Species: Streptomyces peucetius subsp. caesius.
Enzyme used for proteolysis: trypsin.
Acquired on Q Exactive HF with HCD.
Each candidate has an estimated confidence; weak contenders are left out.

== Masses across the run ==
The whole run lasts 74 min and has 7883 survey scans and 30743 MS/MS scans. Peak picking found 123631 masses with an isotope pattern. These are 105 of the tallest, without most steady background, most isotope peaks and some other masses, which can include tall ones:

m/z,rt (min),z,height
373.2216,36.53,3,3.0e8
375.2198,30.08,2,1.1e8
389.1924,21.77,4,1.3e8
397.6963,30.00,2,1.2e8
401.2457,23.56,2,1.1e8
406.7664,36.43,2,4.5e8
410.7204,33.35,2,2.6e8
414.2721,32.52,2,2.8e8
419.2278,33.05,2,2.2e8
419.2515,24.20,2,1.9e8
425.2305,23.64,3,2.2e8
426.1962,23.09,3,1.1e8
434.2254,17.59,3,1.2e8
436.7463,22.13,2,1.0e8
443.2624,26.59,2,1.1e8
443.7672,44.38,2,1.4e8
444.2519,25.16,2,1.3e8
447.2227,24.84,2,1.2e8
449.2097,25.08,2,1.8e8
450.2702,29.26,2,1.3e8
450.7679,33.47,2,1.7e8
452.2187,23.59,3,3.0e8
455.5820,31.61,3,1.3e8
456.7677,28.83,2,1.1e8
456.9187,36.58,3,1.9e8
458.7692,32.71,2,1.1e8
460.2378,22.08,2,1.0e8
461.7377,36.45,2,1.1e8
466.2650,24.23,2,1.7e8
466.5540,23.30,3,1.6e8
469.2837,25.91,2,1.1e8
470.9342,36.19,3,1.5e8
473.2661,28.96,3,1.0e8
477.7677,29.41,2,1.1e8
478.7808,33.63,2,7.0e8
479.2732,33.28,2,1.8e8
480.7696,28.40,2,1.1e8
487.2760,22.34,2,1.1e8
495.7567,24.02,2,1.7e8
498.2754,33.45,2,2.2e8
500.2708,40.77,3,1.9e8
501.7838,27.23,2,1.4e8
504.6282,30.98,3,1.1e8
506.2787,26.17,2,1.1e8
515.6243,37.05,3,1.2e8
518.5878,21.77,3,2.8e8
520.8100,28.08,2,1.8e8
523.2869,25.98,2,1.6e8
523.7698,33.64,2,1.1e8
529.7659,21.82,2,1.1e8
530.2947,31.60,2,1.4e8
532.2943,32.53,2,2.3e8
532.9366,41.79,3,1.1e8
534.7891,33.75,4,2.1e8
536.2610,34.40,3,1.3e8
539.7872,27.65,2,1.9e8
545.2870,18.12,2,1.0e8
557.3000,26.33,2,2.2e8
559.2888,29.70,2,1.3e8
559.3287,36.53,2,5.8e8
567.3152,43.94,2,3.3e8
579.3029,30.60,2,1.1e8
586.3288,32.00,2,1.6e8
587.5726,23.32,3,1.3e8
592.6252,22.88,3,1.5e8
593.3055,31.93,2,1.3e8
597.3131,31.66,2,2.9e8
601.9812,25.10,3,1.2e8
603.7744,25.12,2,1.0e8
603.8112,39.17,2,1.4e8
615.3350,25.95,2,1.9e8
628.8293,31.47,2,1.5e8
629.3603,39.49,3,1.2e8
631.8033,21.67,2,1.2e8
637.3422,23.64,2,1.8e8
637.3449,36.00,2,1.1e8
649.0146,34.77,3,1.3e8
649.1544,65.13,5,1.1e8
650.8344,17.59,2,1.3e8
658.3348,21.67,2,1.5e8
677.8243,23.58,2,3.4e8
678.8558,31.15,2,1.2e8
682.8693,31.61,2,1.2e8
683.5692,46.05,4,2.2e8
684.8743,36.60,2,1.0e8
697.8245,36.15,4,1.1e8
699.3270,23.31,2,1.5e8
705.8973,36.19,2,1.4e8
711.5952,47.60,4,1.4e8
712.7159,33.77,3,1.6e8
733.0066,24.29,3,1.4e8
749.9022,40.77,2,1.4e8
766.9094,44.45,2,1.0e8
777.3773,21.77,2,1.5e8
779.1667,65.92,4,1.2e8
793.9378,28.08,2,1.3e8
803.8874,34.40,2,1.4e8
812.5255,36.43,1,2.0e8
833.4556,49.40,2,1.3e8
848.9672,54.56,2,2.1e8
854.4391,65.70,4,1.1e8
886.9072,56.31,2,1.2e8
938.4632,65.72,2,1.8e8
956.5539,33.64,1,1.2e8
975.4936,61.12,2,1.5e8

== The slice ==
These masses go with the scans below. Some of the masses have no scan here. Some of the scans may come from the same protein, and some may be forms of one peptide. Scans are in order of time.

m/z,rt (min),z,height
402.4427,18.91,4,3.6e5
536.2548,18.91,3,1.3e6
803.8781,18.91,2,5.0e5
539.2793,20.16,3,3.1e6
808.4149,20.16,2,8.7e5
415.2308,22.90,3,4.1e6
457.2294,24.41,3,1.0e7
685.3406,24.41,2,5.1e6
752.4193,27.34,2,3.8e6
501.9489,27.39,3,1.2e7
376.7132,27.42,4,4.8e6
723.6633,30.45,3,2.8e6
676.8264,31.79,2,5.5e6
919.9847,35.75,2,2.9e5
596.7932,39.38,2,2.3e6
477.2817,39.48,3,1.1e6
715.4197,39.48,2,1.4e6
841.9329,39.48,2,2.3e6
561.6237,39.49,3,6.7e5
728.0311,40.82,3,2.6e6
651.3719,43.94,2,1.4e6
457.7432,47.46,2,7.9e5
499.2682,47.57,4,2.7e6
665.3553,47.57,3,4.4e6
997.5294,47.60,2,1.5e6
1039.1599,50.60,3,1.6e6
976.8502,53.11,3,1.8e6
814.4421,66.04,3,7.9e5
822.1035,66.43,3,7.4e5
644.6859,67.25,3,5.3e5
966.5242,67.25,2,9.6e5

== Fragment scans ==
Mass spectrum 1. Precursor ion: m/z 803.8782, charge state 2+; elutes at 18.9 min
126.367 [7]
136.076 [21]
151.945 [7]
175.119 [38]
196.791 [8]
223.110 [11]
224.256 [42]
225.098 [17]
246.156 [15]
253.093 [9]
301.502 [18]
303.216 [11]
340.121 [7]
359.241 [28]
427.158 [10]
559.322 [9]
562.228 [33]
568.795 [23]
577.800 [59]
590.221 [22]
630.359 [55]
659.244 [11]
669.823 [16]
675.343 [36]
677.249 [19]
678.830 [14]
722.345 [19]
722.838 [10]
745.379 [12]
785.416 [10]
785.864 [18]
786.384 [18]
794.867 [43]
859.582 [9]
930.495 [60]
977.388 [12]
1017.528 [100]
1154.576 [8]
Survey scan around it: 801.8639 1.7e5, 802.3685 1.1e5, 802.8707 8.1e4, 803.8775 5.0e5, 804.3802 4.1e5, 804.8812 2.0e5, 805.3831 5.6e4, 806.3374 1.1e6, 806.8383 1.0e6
Suggested sequence: YSSDHSKGDAAELAR, probability 0.99
Peak assignments: 136.076 -> imm. Y, 175.119 -> y1, 223.110 -> a2, 225.098 -> internal HS, 246.156 -> y2, 253.093 -> internal DH, 359.241 -> y3, 427.158 -> internal SSDH, 559.322 -> y5, 562.228 -> a5, 568.795 -> y11-H2O^2, 577.800 -> y11^2, 590.221 -> b5, 630.359 -> y6, 659.244 -> b6-H2O, 669.823 -> y13-H2O^2, 677.249 -> b6, 678.830 -> y13^2, 722.345 -> y14^2, 745.379 -> y7, 794.867 -> parent-H2O^2, 930.495 -> y9, 977.388 -> b9, 1017.528 -> y10, 1154.576 -> y11

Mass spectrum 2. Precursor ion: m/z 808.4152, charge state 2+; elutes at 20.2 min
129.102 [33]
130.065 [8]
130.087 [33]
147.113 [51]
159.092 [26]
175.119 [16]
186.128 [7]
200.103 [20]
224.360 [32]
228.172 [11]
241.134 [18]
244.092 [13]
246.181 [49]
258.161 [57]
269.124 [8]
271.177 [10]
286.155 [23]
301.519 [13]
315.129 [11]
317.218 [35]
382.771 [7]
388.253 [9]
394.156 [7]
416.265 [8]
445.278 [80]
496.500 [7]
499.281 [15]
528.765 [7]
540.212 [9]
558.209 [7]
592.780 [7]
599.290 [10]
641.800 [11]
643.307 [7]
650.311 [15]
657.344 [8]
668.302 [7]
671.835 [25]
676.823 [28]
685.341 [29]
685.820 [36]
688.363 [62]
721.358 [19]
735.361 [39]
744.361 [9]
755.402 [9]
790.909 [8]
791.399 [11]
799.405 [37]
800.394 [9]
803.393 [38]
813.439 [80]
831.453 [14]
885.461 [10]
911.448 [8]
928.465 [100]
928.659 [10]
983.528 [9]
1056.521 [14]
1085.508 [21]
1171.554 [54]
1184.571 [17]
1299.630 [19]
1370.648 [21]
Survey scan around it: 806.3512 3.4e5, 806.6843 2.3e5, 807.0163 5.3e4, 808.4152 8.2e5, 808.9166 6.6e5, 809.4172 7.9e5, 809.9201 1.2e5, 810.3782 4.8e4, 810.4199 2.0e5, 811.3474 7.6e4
Suggested sequence: WVGRGEKN(deam)GADGAAVK, probability 0.99
From: Fructose-1,6-bisphosphatase (glpX, A0ABY6IAY5)
Peak assignments: 129.102 -> y1-H2O, 130.087 -> y1-NH3, 147.113 -> y1, 159.092 -> imm. W, 200.103 -> internal GAA, 228.172 -> y2-H2O, 244.092 -> internal N(deam)GA, 246.181 -> y2, 258.161 -> a2, 286.155 -> b2, 315.129 -> internal ADGA, 317.218 -> y3, 388.253 -> y4, 445.278 -> y5, 499.281 -> b4, 528.765 -> b10^2, 641.800 -> b13-NH3^2, 650.311 -> b13^2, 657.344 -> a6, 676.823 -> b14-H2O^2, 685.341 -> b6, 685.820 -> b14^2, 688.363 -> y8, 735.361 -> b15^2, 799.405 -> parent-H2O^2, 803.393 -> y9, 813.439 -> b7, 911.448 -> b8-NH3, 928.465 -> b8, 1056.521 -> b10, 1171.554 -> b11, 1370.648 -> b14

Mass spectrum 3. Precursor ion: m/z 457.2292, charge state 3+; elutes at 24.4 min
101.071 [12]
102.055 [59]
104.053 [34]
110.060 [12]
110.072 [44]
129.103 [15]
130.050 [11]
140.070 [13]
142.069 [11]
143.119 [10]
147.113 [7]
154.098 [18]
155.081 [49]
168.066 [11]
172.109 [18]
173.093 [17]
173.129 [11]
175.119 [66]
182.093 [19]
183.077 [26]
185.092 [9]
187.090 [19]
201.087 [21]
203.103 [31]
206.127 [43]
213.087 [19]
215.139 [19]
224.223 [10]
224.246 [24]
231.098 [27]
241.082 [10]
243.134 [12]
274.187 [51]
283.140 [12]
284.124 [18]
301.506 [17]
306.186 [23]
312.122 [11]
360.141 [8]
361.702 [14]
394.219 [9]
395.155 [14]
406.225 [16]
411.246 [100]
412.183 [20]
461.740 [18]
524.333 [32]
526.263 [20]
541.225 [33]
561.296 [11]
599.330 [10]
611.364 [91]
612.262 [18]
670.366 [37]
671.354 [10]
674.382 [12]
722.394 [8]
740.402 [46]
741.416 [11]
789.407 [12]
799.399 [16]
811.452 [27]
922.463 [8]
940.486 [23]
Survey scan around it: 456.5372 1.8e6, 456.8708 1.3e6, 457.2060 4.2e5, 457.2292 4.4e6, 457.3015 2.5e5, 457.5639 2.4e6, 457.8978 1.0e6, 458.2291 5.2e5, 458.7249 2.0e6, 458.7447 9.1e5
Suggested sequence: QATEEAESLHVR, probability 0.99
Peak assignments: 101.071 -> a1, 102.055 -> imm. E, 110.072 -> imm. H, 155.081 -> internal AT-H2O, 172.109 -> a2, 173.093 -> internal AT, 175.119 -> y1, 182.093 -> b2-H2O, 183.077 -> b2-NH3, 201.087 -> internal EA, 203.103 -> internal TE-CO, 206.127 -> y3^2, 213.087 -> internal TE-H2O, 231.098 -> internal TE, 274.187 -> y2, 283.140 -> b3-H2O, 284.124 -> b3-NH3, 306.186 -> y5^2, 360.141 -> internal TEE, 361.702 -> y6-H2O^2, 394.219 -> y3-NH3, 406.225 -> y7^2, 411.246 -> y3, 412.183 -> b4-H2O, 461.740 -> y8-H2O^2, 524.333 -> y4, 526.263 -> y9-H2O^2, 541.225 -> b5-H2O, 611.364 -> y5, 612.262 -> b6-H2O, 722.394 -> y6-H2O, 740.402 -> y6, 940.486 -> y8

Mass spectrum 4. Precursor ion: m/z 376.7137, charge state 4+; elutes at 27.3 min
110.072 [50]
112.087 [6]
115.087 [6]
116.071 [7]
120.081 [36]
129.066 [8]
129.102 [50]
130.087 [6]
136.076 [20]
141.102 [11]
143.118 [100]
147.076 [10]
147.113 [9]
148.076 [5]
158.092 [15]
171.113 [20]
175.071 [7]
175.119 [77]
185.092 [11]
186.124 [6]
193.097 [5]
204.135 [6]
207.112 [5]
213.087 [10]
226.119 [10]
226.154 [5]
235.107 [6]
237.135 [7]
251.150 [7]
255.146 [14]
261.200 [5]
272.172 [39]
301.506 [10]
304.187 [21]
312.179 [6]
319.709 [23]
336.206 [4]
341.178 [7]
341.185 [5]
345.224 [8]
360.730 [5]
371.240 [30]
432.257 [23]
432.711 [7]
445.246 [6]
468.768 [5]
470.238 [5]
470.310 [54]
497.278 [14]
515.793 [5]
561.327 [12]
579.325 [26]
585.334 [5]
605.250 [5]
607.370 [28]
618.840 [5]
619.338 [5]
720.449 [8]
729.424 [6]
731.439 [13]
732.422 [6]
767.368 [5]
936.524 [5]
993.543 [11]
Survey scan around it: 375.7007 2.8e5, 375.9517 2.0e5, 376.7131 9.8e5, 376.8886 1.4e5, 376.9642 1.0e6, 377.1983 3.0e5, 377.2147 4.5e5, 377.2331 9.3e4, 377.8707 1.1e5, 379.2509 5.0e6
Suggested sequence: AVPDKGSELHVVPR, probability 0.99
Peak assignments: 110.072 -> imm. H, 112.087 -> imm. R-NH3, 143.118 -> a2, 158.092 -> y1-NH3, 171.113 -> b2, 175.119 -> y1, 185.092 -> internal PD-CO, 186.124 -> y3^2, 213.087 -> internal PD, 237.135 -> internal HV, 251.150 -> internal LH, 255.146 -> y2-NH3, 272.172 -> y2, 304.187 -> y5^2, 336.206 -> internal HVV, 360.730 -> y6^2, 371.240 -> y3, 445.246 -> y12^3, 468.768 -> y8^2, 470.310 -> y4, 497.278 -> y9^2, 561.327 -> y10^2, 607.370 -> y5, 618.840 -> y11^2, 619.338 -> y11^2 isotope, 720.449 -> y6, 936.524 -> y8, 993.543 -> y9

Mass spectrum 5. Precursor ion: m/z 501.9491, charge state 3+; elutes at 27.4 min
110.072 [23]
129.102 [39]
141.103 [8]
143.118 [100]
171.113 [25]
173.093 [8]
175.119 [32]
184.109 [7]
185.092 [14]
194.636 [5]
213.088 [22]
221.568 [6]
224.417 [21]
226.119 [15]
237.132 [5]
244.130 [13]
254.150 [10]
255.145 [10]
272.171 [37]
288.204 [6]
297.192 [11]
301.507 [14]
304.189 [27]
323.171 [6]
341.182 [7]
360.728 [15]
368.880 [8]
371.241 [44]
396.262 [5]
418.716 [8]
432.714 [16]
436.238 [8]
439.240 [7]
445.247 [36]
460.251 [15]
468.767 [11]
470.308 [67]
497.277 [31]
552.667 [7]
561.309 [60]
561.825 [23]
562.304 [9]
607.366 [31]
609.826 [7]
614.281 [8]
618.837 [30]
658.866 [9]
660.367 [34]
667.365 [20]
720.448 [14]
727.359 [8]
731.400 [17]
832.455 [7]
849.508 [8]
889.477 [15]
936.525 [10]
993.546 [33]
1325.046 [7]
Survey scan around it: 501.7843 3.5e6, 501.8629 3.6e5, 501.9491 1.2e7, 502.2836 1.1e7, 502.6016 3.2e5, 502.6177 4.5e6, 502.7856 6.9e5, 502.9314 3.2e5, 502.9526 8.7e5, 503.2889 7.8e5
The same neutral mass as scan 4, in a different charge state and at about the same time. Recurring here: scan 4's y6, y6^2, y8, y8^2, y9, y9^2, y11^2 and y12^3.
Suggested sequence: AVPDKGSELHVVPR, probability 0.99
Peak assignments: 110.072 -> imm. H, 143.118 -> a2, 171.113 -> b2, 175.119 -> y1, 185.092 -> internal PD-CO, 213.088 -> internal PD, 244.130 -> internal DK, 255.145 -> y2-NH3, 272.171 -> y2, 304.189 -> y5^2, 341.182 -> internal PDK, 360.728 -> y6^2, 371.241 -> y3, 445.247 -> y12^3, 460.251 -> y8-NH3^2, 468.767 -> y8^2, 470.308 -> y4, 497.277 -> y9^2, 607.366 -> y5, 609.826 -> y11-H2O^2, 614.281 -> internal PDKGSE, 618.837 -> y11^2, 667.365 -> y12^2, 720.448 -> y6, 936.525 -> y8, 993.546 -> y9
Apparently also in the isolation window: LGTAVTAVDR, charge 2, m/z 501.78; its peaks: 660.367 -> y6, 731.400 -> y7, 832.455 -> y8, 889.477 -> y9

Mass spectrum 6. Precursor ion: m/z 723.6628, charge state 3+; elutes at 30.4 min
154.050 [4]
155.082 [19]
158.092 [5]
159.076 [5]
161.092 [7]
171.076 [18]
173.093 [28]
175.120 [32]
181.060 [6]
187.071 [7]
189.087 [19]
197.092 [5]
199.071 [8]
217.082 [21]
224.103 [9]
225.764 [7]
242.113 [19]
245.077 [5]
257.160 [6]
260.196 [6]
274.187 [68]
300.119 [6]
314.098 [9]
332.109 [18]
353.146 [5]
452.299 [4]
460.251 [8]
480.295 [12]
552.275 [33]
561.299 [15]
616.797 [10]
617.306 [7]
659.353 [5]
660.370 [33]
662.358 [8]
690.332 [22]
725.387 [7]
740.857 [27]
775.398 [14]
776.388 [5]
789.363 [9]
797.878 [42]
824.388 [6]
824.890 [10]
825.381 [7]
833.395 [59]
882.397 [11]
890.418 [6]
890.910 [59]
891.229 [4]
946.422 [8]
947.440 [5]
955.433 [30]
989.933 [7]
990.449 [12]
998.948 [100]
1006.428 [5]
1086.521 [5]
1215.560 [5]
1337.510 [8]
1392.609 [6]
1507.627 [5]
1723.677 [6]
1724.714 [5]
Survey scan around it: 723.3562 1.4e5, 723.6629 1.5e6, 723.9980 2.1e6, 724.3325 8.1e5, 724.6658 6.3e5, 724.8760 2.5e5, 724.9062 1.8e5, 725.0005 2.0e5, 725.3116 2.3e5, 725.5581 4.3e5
Suggested sequence: unassigned

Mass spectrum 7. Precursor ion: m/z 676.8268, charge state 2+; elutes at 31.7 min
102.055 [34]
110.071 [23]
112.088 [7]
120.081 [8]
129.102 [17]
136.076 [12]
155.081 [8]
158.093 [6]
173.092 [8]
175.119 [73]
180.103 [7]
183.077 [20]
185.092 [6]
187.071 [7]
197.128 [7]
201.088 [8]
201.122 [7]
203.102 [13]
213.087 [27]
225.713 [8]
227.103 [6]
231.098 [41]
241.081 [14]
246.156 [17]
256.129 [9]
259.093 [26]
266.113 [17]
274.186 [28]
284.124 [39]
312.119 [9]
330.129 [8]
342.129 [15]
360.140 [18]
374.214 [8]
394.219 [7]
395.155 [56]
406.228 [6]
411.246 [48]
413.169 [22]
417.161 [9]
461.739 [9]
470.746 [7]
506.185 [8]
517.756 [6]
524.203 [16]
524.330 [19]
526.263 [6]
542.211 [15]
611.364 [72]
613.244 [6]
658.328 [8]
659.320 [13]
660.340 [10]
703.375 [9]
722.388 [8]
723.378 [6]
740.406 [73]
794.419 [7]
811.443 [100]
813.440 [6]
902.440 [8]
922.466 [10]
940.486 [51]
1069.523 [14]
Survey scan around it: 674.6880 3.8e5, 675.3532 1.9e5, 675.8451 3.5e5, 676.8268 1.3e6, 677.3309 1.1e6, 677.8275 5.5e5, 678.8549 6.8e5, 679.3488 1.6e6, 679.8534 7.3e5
Compared with scan 3, this peptide measures about 17.03 Da lighter. The peaks in common include scan 3's y1, y2, y3, y4, y5, y6, y7^2 and y8.
Suggested sequence: (pyro)-QATEEAESLHVR, probability 0.99
Peak assignments: 102.055 -> imm. E, 110.071 -> imm. H, 112.088 -> imm. R-NH3, 155.081 -> a2, 158.093 -> y1-NH3, 173.092 -> internal AT, 175.119 -> y1, 183.077 -> b2, 201.088 -> internal EA, 201.122 -> internal SL, 203.102 -> internal TE-CO, 213.087 -> internal TE-H2O, 231.098 -> internal TE, 241.081 -> internal EE-H2O, 256.129 -> a3, 259.093 -> internal EE, 266.113 -> b3-H2O, 274.186 -> y2, 284.124 -> b3, 312.119 -> internal EEA-H2O, 330.129 -> internal EEA, 342.129 -> internal TEE-H2O, 360.140 -> internal TEE, 394.219 -> y3-NH3, 395.155 -> b4-H2O, 406.228 -> y7^2, 411.246 -> y3, 413.169 -> b4, 417.161 -> internal EAES, 461.739 -> y8-H2O^2, 470.746 -> y8^2, 524.203 -> b5-H2O, 524.330 -> y4, 526.263 -> y9-H2O^2, 542.211 -> b5, 611.364 -> y5, 613.244 -> b6, 723.378 -> y6-NH3, 740.406 -> y6, 794.419 -> y7-NH3, 811.443 -> y7, 922.466 -> y8-H2O, 940.486 -> y8, 1069.523 -> y9

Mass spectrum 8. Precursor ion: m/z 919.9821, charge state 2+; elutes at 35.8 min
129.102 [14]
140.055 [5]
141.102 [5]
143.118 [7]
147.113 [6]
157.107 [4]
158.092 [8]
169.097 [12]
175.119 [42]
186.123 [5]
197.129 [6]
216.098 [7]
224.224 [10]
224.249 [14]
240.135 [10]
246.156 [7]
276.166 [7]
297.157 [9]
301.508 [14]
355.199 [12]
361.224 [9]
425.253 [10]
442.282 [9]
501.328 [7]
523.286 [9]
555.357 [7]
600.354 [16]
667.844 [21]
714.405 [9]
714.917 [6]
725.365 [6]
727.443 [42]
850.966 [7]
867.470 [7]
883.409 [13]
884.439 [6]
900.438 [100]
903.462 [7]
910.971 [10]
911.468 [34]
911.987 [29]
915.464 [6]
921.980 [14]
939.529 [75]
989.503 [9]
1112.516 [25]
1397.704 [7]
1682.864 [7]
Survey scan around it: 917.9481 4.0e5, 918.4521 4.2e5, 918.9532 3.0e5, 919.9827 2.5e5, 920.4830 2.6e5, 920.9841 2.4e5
Suggested sequence: RMIAAQGGDPDATLPVAR, probability 0.90
From: Thymidine phosphorylase (OGH68_22840, A0ABY6IDU4)
Peak assignments: 157.107 -> y1-H2O, 158.092 -> y1-NH3, 175.119 -> y1, 197.129 -> internal PV, 246.156 -> y2, 425.253 -> y4-NH3, 442.282 -> y4, 555.357 -> y5, 727.443 -> y7, 883.409 -> b9-NH3, 900.438 -> b9, 910.971 -> parent-H2O^2, 911.468 -> parent-NH3^2, 939.529 -> y9, 1112.516 -> b11, 1397.704 -> b14, 1682.864 -> y17

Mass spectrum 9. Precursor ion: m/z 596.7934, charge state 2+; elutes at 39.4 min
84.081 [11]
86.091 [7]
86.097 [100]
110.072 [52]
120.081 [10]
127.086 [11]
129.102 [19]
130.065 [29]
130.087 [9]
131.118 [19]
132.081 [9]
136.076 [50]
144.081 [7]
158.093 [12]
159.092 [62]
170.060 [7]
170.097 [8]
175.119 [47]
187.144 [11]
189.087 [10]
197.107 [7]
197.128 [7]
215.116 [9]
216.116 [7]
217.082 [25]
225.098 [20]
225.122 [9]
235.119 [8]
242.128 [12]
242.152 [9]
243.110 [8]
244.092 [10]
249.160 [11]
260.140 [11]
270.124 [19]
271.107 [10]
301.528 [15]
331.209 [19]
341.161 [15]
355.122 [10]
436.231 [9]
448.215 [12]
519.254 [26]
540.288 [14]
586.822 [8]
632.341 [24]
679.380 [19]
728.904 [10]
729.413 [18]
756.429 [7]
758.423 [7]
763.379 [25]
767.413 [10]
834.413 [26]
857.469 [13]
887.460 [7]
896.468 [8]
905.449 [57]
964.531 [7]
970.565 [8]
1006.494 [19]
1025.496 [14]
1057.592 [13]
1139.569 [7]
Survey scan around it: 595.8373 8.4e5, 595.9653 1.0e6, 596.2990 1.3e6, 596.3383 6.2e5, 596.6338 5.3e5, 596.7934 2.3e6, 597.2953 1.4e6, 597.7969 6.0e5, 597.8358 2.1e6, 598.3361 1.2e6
Suggested sequence: WTAAMIASGER, probability 0.99
From: Thymidine phosphorylase (OGH68_22840, A0ABY6IDU4)
Peak assignments: 86.097 -> imm. L/I, 158.093 -> y1-NH3, 159.092 -> imm. W, 175.119 -> y1, 260.140 -> a2, 270.124 -> b2-H2O, 341.161 -> b3-H2O, 448.215 -> y4, 519.254 -> y5, 632.341 -> y6, 763.379 -> y7, 834.413 -> y8, 905.449 -> y9, 1006.494 -> y10

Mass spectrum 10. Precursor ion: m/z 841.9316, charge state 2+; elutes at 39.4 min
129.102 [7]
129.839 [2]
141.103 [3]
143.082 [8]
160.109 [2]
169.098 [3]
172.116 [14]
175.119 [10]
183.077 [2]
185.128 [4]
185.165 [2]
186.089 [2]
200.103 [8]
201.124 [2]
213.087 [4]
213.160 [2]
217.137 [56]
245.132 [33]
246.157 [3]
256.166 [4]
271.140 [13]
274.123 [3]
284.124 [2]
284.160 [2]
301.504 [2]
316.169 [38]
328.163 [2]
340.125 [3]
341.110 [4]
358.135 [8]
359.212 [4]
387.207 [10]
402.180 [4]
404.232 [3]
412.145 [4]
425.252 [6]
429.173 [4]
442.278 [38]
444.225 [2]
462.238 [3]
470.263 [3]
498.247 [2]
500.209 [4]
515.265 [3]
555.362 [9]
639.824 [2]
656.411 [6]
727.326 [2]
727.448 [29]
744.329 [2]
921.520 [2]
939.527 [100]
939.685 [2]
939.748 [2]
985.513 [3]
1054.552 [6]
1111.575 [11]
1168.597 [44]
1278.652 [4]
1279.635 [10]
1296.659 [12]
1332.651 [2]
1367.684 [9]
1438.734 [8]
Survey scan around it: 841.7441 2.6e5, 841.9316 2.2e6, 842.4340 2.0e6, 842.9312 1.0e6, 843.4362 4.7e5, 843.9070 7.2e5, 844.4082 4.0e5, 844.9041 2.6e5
Compared with scan 8, this peptide measures about 156.10 Da lighter. The peaks in common include that scan's y1, y2, y4, y5, y7 and y9. Moved by the same mass: scan 8's b9 to 744.329 (b8 here).
Suggested sequence: MIAAQGGDPDATLPVAR, probability 0.99
From: Thymidine phosphorylase (OGH68_22840, A0ABY6IDU4)
Peak assignments: 143.082 -> internal AA, 175.119 -> y1, 185.128 -> internal IA, 186.089 -> internal QG, 200.103 -> internal AQ, 213.087 -> internal DP, 217.137 -> a2, 245.132 -> b2, 246.157 -> y2, 256.166 -> internal IAA, 271.140 -> internal AAQ, 284.124 -> internal PDA, 316.169 -> b3, 328.163 -> internal AAQG, 358.135 -> internal QGGD, 359.212 -> a4, 387.207 -> b4, 425.252 -> y4-NH3, 442.278 -> y4, 470.263 -> y9^2, 515.265 -> b5, 555.362 -> y5, 639.824 -> y13-H2O^2, 656.411 -> y6, 727.448 -> y7, 744.329 -> b8, 921.520 -> y9-H2O, 939.527 -> y9, 1054.552 -> y10, 1111.575 -> y11, 1168.597 -> y12, 1278.652 -> y13-H2O, 1279.635 -> y13-NH3, 1296.659 -> y13, 1367.684 -> y14, 1438.734 -> y15

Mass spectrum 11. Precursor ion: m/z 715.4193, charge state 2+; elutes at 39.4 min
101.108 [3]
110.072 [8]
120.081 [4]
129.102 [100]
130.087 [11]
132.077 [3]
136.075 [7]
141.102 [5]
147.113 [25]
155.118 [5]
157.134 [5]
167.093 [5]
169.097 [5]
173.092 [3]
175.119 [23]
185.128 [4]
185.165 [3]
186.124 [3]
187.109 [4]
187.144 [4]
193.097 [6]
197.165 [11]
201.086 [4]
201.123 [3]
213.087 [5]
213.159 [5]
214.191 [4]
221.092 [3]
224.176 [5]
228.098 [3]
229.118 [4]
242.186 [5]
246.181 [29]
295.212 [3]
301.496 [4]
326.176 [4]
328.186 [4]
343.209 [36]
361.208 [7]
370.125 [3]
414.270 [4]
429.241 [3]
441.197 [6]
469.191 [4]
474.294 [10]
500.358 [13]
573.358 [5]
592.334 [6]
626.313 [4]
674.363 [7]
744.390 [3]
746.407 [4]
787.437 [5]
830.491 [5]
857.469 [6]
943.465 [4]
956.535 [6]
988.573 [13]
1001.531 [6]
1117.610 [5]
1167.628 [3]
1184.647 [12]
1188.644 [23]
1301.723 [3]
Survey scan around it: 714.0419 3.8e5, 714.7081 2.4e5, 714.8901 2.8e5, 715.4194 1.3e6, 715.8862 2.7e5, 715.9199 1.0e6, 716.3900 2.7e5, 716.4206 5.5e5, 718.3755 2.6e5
Suggested sequence: KIAEGTGSLVLDVK, probability 0.99
From: Thymidine phosphorylase (OGH68_22840, A0ABY6IDU4)
Peak assignments: 101.108 -> a1, 129.102 -> y1-H2O, 130.087 -> y1-NH3, 147.113 -> y1, 214.191 -> a2, 224.176 -> b2-H2O, 242.186 -> b2, 246.181 -> y2, 295.212 -> b3-H2O, 328.186 -> internal VLD, 361.208 -> y3, 429.241 -> b9^2, 474.294 -> y4, 573.358 -> y5, 744.390 -> b8, 830.491 -> y8, 857.469 -> b9, 956.535 -> b10, 988.573 -> y10, 1117.610 -> y11, 1167.628 -> b12-NH3, 1184.647 -> b12, 1188.644 -> y12, 1301.723 -> y13

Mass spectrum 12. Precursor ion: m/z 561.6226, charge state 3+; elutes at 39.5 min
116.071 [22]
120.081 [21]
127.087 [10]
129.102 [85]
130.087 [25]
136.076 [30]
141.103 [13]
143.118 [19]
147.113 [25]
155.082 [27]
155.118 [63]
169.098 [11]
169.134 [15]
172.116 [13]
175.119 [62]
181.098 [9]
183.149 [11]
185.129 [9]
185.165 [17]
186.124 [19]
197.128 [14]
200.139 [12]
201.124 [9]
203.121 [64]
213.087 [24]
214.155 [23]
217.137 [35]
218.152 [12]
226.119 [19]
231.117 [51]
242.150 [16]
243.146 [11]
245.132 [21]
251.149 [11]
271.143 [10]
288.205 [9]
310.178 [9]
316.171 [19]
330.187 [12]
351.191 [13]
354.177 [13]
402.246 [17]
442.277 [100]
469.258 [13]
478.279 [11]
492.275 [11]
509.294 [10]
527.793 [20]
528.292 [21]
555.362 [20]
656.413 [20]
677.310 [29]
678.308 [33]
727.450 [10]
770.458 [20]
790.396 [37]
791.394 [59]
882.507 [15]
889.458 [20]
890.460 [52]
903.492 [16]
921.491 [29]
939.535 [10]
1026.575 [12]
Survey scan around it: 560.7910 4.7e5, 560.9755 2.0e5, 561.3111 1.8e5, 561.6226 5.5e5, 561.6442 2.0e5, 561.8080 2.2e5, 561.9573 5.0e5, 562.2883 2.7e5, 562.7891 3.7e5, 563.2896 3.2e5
The same neutral mass as scan 10, in a different charge state and at about the same time. The peaks in common include that scan's b2, b3, y1, y4, y5, y6, y7 and y9.
Suggested sequence: MIAAQGGDPDATLPVAR, probability 0.99
From: Thymidine phosphorylase (OGH68_22840, A0ABY6IDU4)
Peak assignments: 175.119 -> y1, 217.137 -> a2, 245.132 -> b2, 316.171 -> b3, 442.277 -> y4, 555.362 -> y5, 656.413 -> y6, 727.450 -> y7, 939.535 -> y9
Apparently also in the isolation window: VMVIC(cam)DNLR, charge 2, m/z 560.29; its peaks: 231.117 -> b2, 288.205 -> y2, 330.187 -> b3, 402.246 -> y3, 677.310 -> y5, 889.458 -> y7

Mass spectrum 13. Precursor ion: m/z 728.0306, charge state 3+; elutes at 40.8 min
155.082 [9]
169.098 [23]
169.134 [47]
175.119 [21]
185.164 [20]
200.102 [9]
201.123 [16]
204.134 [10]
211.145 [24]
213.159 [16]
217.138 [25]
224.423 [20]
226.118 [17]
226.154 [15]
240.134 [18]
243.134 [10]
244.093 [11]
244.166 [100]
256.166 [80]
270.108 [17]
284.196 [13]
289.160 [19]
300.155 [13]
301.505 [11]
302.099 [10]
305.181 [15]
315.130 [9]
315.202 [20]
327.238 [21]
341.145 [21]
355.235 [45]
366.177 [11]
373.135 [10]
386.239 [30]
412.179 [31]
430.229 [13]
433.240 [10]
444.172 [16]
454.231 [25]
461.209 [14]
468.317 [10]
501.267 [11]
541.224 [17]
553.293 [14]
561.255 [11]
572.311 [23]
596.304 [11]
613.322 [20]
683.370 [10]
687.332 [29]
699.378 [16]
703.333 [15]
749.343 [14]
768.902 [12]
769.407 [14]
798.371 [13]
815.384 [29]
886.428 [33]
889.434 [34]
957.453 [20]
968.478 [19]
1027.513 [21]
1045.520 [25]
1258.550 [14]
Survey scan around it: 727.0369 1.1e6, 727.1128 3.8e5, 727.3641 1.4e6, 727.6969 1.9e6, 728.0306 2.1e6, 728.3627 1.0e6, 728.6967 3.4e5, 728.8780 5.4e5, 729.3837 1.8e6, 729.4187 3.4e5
Suggested sequence: unassigned

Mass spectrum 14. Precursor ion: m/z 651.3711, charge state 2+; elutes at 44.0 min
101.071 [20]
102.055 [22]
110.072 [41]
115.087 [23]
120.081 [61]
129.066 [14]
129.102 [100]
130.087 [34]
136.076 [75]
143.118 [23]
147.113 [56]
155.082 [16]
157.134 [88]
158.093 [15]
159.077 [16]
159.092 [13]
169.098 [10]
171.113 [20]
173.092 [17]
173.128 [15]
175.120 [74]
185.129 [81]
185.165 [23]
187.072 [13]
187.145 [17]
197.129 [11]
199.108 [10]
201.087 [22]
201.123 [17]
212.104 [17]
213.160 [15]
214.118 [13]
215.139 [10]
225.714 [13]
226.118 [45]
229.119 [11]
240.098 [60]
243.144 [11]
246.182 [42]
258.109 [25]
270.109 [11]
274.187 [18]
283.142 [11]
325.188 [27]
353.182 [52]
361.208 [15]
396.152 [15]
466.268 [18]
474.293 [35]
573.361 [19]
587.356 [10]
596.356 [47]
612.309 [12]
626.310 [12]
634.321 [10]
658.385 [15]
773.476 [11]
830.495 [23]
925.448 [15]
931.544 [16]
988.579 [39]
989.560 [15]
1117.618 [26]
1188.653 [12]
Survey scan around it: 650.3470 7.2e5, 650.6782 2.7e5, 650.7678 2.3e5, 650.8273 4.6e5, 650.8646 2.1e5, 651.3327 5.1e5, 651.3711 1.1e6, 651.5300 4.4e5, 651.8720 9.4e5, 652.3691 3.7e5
Relative to scan 11, this peptide measures about 128.10 Da lighter. Recurring here: that scan's y2, y3, y4, y5, y8, y10, y11 and y12.
Suggested sequence: IAEGTGSLVLDVK, probability 0.99
From: Thymidine phosphorylase (OGH68_22840, A0ABY6IDU4)
Peak assignments: 102.055 -> imm. E, 129.102 -> y1-H2O, 130.087 -> y1-NH3, 147.113 -> y1, 157.134 -> a2, 185.129 -> b2, 240.098 -> internal AEG-H2O, 246.182 -> y2, 258.109 -> internal AEG, 353.182 -> b4-H2O, 361.208 -> y3, 474.293 -> y4, 573.361 -> y5, 773.476 -> y7, 830.495 -> y8, 931.544 -> y9, 988.579 -> y10, 1117.618 -> y11, 1188.653 -> y12

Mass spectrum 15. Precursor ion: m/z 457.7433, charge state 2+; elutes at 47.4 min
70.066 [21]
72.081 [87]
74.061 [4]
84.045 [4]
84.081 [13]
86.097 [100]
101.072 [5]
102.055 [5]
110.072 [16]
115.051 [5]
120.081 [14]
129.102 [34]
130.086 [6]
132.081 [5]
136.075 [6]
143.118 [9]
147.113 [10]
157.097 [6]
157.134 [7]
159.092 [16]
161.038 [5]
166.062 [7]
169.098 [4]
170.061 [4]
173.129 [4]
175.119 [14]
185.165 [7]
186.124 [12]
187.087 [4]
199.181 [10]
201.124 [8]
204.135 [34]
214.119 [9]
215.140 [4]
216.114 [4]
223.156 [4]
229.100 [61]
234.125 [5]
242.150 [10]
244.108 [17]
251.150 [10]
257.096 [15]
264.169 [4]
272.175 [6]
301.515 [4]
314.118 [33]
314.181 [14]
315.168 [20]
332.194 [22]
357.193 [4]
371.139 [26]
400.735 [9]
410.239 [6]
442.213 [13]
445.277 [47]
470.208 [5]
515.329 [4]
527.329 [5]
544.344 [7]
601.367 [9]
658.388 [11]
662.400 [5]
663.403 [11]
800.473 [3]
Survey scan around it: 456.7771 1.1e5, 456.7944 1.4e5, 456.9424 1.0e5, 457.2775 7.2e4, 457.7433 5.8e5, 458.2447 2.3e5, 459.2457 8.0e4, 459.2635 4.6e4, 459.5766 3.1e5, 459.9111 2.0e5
Suggested sequence: C(pyrocam)LGGVIQGK, probability 0.75 / other, probability 0.25
From: Fructose-1,6-bisphosphatase (glpX, A0ABY6IAY5), if the peptide is right
Peak assignments: 72.081 -> imm. V, 84.045 -> imm. Q-NH3, 84.081 -> imm. K-NH3, 86.097 -> imm. L/I, 101.072 -> imm. Q, 115.051 -> internal GG, 129.102 -> y1-H2O, 130.086 -> y1-NH3, 147.113 -> y1, 157.097 -> internal GV, 186.124 -> y2-H2O, 204.135 -> y2, 214.119 -> internal GGV, 229.100 -> a2, 242.150 -> internal IQ, 257.096 -> b2, 314.118 -> b3, 314.181 -> y3-H2O, 315.168 -> y3-NH3, 332.194 -> y3, 371.139 -> b4, 442.213 -> a5, 445.277 -> y4, 470.208 -> b5, 544.344 -> y5, 601.367 -> y6, 658.388 -> y7

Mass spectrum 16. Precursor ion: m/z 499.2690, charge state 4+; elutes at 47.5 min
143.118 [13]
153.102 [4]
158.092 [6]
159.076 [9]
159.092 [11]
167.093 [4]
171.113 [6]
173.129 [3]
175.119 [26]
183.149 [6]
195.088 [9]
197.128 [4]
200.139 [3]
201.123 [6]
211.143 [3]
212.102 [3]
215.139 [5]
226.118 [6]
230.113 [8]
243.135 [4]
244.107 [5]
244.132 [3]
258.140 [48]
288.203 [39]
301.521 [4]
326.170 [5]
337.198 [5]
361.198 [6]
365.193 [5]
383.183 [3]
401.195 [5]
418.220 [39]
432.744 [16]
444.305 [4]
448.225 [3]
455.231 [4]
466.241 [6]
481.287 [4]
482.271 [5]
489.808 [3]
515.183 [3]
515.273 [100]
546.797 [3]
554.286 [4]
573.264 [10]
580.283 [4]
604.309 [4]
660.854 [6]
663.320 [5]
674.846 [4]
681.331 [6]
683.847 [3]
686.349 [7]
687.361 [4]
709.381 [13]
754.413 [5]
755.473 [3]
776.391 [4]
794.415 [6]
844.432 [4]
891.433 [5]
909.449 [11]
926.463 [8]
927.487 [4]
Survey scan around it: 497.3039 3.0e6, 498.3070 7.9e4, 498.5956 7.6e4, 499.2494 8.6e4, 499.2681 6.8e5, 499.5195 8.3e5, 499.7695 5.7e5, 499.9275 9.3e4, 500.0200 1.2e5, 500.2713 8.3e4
Suggested sequence: GLGHTGGTLDKLESIPGWR, probability 0.99
From: Thymidine phosphorylase (OGH68_22840, A0ABY6IDU4)
Peak assignments: 143.118 -> a2, 153.102 -> b2-H2O, 158.092 -> y1-NH3, 159.076 -> internal TG, 159.092 -> imm. W, 167.093 -> internal GH-CO, 171.113 -> b2, 173.129 -> internal SI-CO, 175.119 -> y1, 183.149 -> internal IP-CO, 195.088 -> internal GH, 197.128 -> internal TL-H2O, 200.139 -> a3, 201.123 -> internal SI, 211.143 -> internal IP, 215.139 -> internal TL, 243.135 -> internal LE, 244.107 -> internal GW, 244.132 -> internal DK, 258.140 -> y4^2, 337.198 -> a4, 361.198 -> y2, 365.193 -> b4, 401.195 -> y3-NH3, 418.220 -> y3, 448.225 -> b5-H2O, 466.241 -> b5, 515.273 -> y4, 580.283 -> b7, 663.320 -> b8-H2O, 674.846 -> b14-H2O^2, 681.331 -> b8, 683.847 -> b14^2, 794.415 -> b9, 844.432 -> y7, 891.433 -> b10-H2O, 909.449 -> b10

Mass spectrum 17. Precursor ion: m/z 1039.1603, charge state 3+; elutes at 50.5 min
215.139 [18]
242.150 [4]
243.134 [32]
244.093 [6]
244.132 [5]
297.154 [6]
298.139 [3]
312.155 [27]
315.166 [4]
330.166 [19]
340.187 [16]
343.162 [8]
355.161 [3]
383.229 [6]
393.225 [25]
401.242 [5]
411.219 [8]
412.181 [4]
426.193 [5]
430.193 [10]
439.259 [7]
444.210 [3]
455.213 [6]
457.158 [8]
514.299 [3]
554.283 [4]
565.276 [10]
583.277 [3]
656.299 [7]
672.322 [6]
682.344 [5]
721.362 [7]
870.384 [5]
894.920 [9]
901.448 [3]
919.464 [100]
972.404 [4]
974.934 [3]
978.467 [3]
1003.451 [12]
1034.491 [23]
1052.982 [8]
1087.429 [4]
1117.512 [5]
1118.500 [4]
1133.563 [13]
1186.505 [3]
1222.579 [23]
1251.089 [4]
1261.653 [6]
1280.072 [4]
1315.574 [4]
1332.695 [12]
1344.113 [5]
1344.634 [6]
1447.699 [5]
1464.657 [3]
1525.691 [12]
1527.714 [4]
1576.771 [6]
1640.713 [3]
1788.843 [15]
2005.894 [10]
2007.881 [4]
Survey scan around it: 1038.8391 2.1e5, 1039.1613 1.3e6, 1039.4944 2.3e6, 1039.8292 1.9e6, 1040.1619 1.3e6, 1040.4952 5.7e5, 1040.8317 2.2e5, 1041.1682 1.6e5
Suggested sequence: IESVGADPIEVGC(cam)PDEDAKVDPTGVGDAFR, probability 0.99
Peak assignments: 215.139 -> a2, 243.134 -> b2, 244.093 -> internal GAD, 312.155 -> b3-H2O, 315.166 -> internal DAK, 330.166 -> b3, 340.187 -> internal PIE, 343.162 -> internal VGAD, 393.225 -> y3, 411.219 -> b4-H2O, 444.210 -> internal EDAK, 455.213 -> internal DPIE, 457.158 -> internal PDED, 565.276 -> y5, 672.322 -> b7, 721.362 -> y7, 894.920 -> y17^2, 901.448 -> y9-H2O, 919.464 -> y9, 974.934 -> y18^2, 1003.451 -> y19^2, 1034.491 -> y10, 1052.982 -> y20^2, 1117.512 -> y21^2, 1133.563 -> y11, 1222.579 -> y23^2, 1261.653 -> y12, 1280.072 -> y24^2, 1332.695 -> y13, 1344.113 -> y26^2, 1447.699 -> y14, 1576.771 -> y15, 1788.843 -> y17, 2005.894 -> y19

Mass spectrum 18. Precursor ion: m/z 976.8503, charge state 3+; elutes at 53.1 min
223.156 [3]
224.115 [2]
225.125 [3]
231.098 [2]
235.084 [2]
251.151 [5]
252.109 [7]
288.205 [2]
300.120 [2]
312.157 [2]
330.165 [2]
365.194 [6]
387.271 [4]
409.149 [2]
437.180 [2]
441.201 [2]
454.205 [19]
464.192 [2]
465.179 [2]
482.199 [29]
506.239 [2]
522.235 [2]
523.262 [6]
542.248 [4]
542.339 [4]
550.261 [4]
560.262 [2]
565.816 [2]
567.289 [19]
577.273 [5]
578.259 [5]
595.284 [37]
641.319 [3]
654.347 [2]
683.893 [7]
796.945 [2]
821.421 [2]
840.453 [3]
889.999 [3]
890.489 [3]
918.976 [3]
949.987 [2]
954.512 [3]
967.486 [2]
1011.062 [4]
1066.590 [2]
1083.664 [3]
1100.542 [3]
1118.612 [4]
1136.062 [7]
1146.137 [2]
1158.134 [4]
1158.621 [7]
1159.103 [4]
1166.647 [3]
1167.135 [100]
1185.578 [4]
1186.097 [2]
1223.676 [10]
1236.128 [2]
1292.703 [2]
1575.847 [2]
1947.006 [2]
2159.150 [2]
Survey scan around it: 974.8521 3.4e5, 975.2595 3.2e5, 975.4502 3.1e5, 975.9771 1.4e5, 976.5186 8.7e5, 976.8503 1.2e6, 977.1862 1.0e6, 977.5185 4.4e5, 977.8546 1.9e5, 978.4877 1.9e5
Suggested sequence: TENHLPSQLEVSPEAPDRNLALELVR with an M+1 precursor, probability 0.90
From: Fructose-1,6-bisphosphatase (glpX, A0ABY6IAY5)
Peak assignments: 223.156 -> internal HL-CO, 224.115 -> internal NH-CO, 231.098 -> b2, 251.151 -> internal HL, 252.109 -> internal NH, 365.194 -> internal NHL, 387.271 -> y3, 454.205 -> a4, 464.192 -> b4-H2O, 465.179 -> b4-NH3, 482.199 -> b4, 542.339 -> y9^2, 567.289 -> a5, 577.273 -> b5-H2O, 578.259 -> b5-NH3, 595.284 -> b5, 654.347 -> internal PSQLEV, 683.893 -> y12^2, 796.945 -> y14^2, 840.453 -> y15^2, 889.999 -> y16^2, 954.512 -> y17^2, 1011.062 -> y18^2, 1066.590 -> y19-NH3^2, 1083.664 -> y9, 1118.612 -> y20^2, 1158.134 -> y21-H2O^2, 1158.621 -> y21-NH3^2, 1167.135 -> y21^2, 1223.676 -> y22^2, 1575.847 -> y14-NH3

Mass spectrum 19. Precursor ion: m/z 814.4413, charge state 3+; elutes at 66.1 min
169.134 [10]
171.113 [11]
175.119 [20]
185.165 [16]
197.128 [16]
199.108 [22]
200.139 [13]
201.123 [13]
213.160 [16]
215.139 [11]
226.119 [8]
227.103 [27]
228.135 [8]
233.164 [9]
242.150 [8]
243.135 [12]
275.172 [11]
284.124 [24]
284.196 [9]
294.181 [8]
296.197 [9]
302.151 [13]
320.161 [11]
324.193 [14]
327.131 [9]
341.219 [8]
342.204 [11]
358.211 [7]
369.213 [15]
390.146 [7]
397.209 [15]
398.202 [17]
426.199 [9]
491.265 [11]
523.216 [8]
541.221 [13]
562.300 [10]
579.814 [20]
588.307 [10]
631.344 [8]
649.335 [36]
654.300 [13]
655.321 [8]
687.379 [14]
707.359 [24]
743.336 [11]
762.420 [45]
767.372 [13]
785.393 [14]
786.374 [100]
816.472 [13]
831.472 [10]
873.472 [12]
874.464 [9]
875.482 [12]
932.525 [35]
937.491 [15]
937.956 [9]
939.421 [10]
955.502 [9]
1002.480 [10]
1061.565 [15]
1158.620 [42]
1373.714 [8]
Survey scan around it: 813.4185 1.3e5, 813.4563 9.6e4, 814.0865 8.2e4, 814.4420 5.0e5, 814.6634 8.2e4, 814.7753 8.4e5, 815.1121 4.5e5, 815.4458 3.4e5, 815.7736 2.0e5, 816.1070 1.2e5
Suggested sequence: EGTGVDLLLGIGGTPEGIISAC(cam)AIK, probability 0.90
From: Fructose-1,6-bisphosphatase (glpX, A0ABY6IAY5)
Peak assignments: 228.135 -> internal GIG, 284.124 -> internal PEG, 284.196 -> internal LLG, 327.131 -> b4-H2O, 341.219 -> internal LGIG, 342.204 -> internal DLL, 390.146 -> internal SAC(cam)A, 397.209 -> internal PEGI, 426.199 -> b5-H2O, 491.265 -> y4, 541.221 -> b6-H2O, 562.300 -> y5, 579.814 -> y11^2, 649.335 -> y6, 762.420 -> y7, 932.525 -> y9, 937.491 -> b10-H2O, 955.502 -> b10, 1061.565 -> y10, 1158.620 -> y11, 1373.714 -> y14

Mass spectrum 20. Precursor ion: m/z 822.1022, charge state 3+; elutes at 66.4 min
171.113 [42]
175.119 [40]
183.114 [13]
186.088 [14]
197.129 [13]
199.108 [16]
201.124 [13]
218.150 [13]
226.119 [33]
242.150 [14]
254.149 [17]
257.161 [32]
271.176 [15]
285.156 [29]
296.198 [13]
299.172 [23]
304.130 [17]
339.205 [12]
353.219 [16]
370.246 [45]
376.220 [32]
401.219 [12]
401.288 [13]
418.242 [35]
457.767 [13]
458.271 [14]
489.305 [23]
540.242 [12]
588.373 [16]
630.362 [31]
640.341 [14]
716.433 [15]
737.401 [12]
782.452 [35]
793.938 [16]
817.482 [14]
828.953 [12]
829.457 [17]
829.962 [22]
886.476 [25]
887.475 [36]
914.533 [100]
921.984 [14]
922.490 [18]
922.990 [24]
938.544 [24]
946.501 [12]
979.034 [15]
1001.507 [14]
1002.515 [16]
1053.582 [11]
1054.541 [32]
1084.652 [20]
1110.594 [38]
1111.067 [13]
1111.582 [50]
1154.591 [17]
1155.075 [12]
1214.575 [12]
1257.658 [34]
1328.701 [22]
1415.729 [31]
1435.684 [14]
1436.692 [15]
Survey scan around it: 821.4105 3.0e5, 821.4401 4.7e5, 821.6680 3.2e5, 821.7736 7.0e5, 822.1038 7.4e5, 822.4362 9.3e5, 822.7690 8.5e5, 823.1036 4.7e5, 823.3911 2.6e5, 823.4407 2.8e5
Suggested sequence: SLRPADFVDETFGLPTVTDILR with an M+2 precursor, probability 0.90
Peak assignments: 175.119 -> y1, 183.114 -> b2-H2O, 201.124 -> b2, 271.176 -> y2-NH3, 401.288 -> y3, 457.767 -> y8^2, 458.271 -> y8^2 isotope, 640.341 -> b6, 716.433 -> y6, 817.482 -> y7, 829.457 -> y15-H2O^2, 829.962 -> y15-H2O^2 isotope, 886.476 -> b8, 887.475 -> b8 isotope, 914.533 -> y8, 1001.507 -> b9, 1002.515 -> b9 isotope, 1084.652 -> y10, 1214.575 -> b11-NH3, 1435.684 -> b13, 1436.692 -> b13 isotope

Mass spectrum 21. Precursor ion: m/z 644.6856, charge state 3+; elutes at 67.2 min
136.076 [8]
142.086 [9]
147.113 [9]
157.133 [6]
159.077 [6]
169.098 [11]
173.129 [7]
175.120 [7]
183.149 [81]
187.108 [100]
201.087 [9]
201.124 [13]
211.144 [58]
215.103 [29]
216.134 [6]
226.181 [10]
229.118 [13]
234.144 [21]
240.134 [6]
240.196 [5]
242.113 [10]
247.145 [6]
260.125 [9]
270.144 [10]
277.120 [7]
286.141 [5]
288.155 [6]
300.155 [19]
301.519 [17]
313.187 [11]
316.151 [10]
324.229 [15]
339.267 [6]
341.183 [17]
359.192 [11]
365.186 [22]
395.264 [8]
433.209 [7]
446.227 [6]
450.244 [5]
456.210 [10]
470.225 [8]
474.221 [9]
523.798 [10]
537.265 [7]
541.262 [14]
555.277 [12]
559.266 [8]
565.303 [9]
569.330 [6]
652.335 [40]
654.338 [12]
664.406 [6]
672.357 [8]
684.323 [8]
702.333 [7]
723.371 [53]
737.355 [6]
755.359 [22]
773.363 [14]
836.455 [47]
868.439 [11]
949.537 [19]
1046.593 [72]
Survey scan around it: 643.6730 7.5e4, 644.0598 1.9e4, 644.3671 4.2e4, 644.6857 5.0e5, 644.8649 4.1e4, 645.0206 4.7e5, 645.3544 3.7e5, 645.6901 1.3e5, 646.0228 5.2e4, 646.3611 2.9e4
Suggested sequence: DVTGTVEAIPLIASSIMSK, probability 0.99
From: Thymidine phosphorylase (OGH68_22840, A0ABY6IDU4)
Peak assignments: 147.113 -> y1, 159.077 -> internal TG, 173.129 -> internal VT-CO, 183.149 -> internal IP-CO, 187.108 -> a2, 201.087 -> internal EA, 201.124 -> internal VT, 211.144 -> internal IP, 215.103 -> b2, 216.134 -> y2-H2O, 229.118 -> internal VE, 234.144 -> y2, 242.113 -> internal TGT-H2O, 260.125 -> internal TGT, 288.155 -> a3, 300.155 -> internal VEA, 316.151 -> b3, 324.229 -> internal IPL, 359.192 -> internal VTGT, 365.186 -> y3, 395.264 -> internal AIPL, 446.227 -> a5, 456.210 -> b5-H2O, 474.221 -> b5, 523.798 -> y10^2, 555.277 -> b6-H2O, 565.303 -> y5, 569.330 -> internal PLIASS, 652.335 -> y6, 684.323 -> b7-H2O, 702.333 -> b7, 723.371 -> y7, 755.359 -> b8-H2O, 773.363 -> b8, 836.455 -> y8, 868.439 -> b9-H2O, 949.537 -> y9, 1046.593 -> y10

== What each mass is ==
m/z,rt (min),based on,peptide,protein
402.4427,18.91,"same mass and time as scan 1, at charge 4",YSSDHSKGDAAELAR,-
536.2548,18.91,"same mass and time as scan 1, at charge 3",YSSDHSKGDAAELAR,-
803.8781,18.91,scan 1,YSSDHSKGDAAELAR,-
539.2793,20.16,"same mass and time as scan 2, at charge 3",WVGRGEKN(deam)GADGAAVK,glpX
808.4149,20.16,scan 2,WVGRGEKN(deam)GADGAAVK,glpX
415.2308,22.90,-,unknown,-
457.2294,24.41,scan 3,QATEEAESLHVR,-
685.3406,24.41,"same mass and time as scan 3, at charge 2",QATEEAESLHVR,-
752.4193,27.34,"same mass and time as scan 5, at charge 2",AVPDKGSELHVVPR,-
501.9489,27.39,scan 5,AVPDKGSELHVVPR,-
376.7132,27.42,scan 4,AVPDKGSELHVVPR,-
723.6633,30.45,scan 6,unknown,-
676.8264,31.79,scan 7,(pyro)-QATEEAESLHVR,-
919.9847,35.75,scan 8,RMIAAQGGDPDATLPVAR,Thymidine phosphorylase (A0ABY6IDU4)
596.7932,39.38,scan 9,WTAAMIASGER,Thymidine phosphorylase (A0ABY6IDU4)
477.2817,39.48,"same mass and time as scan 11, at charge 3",KIAEGTGSLVLDVK,Thymidine phosphorylase (A0ABY6IDU4)
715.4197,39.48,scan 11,KIAEGTGSLVLDVK,Thymidine phosphorylase (A0ABY6IDU4)
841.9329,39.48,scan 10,MIAAQGGDPDATLPVAR,Thymidine phosphorylase (A0ABY6IDU4)
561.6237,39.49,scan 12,MIAAQGGDPDATLPVAR,Thymidine phosphorylase (A0ABY6IDU4)
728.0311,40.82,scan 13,unknown,-
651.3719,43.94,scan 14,IAEGTGSLVLDVK,Thymidine phosphorylase (A0ABY6IDU4)
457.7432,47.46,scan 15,C(pyrocam)LGGVIQGK (uncertain),"glpX, if the peptide is right"
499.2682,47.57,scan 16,GLGHTGGTLDKLESIPGWR,Thymidine phosphorylase (A0ABY6IDU4)
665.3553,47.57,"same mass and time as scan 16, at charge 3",GLGHTGGTLDKLESIPGWR,Thymidine phosphorylase (A0ABY6IDU4)
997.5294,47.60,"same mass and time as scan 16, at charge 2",GLGHTGGTLDKLESIPGWR,Thymidine phosphorylase (A0ABY6IDU4)
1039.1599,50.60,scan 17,IESVGADPIEVGC(cam)PDEDAKVDPTGVGDAFR,-
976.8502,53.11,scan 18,TENHLPSQLEVSPEAPDRNLALELVR with an M+1 precursor,glpX
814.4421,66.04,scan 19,EGTGVDLLLGIGGTPEGIISAC(cam)AIK,glpX
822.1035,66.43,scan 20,SLRPADFVDETFGLPTVTDILR with an M+2 precursor,-
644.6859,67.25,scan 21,DVTGTVEAIPLIASSIMSK,Thymidine phosphorylase (A0ABY6IDU4)
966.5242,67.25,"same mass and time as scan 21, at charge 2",DVTGTVEAIPLIASSIMSK,Thymidine phosphorylase (A0ABY6IDU4)

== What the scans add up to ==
- Scans 2, 18 and 19: 3 peptides of Fructose-1,6-bisphosphatase (glpX, A0ABY6IAY5). These scans cover residues 2-27, 39-54 and 215-239 of its 343 residues. Scan 15 may belong here too.
- Scans 8, 9, 10, 11, 12, 14, 16 and 21: 7 peptides of Thymidine phosphorylase (OGH68_22840, A0ABY6IDU4). These scans cover residues 58-68, 113-131, 169-201 and 305-322 of its 425 residues.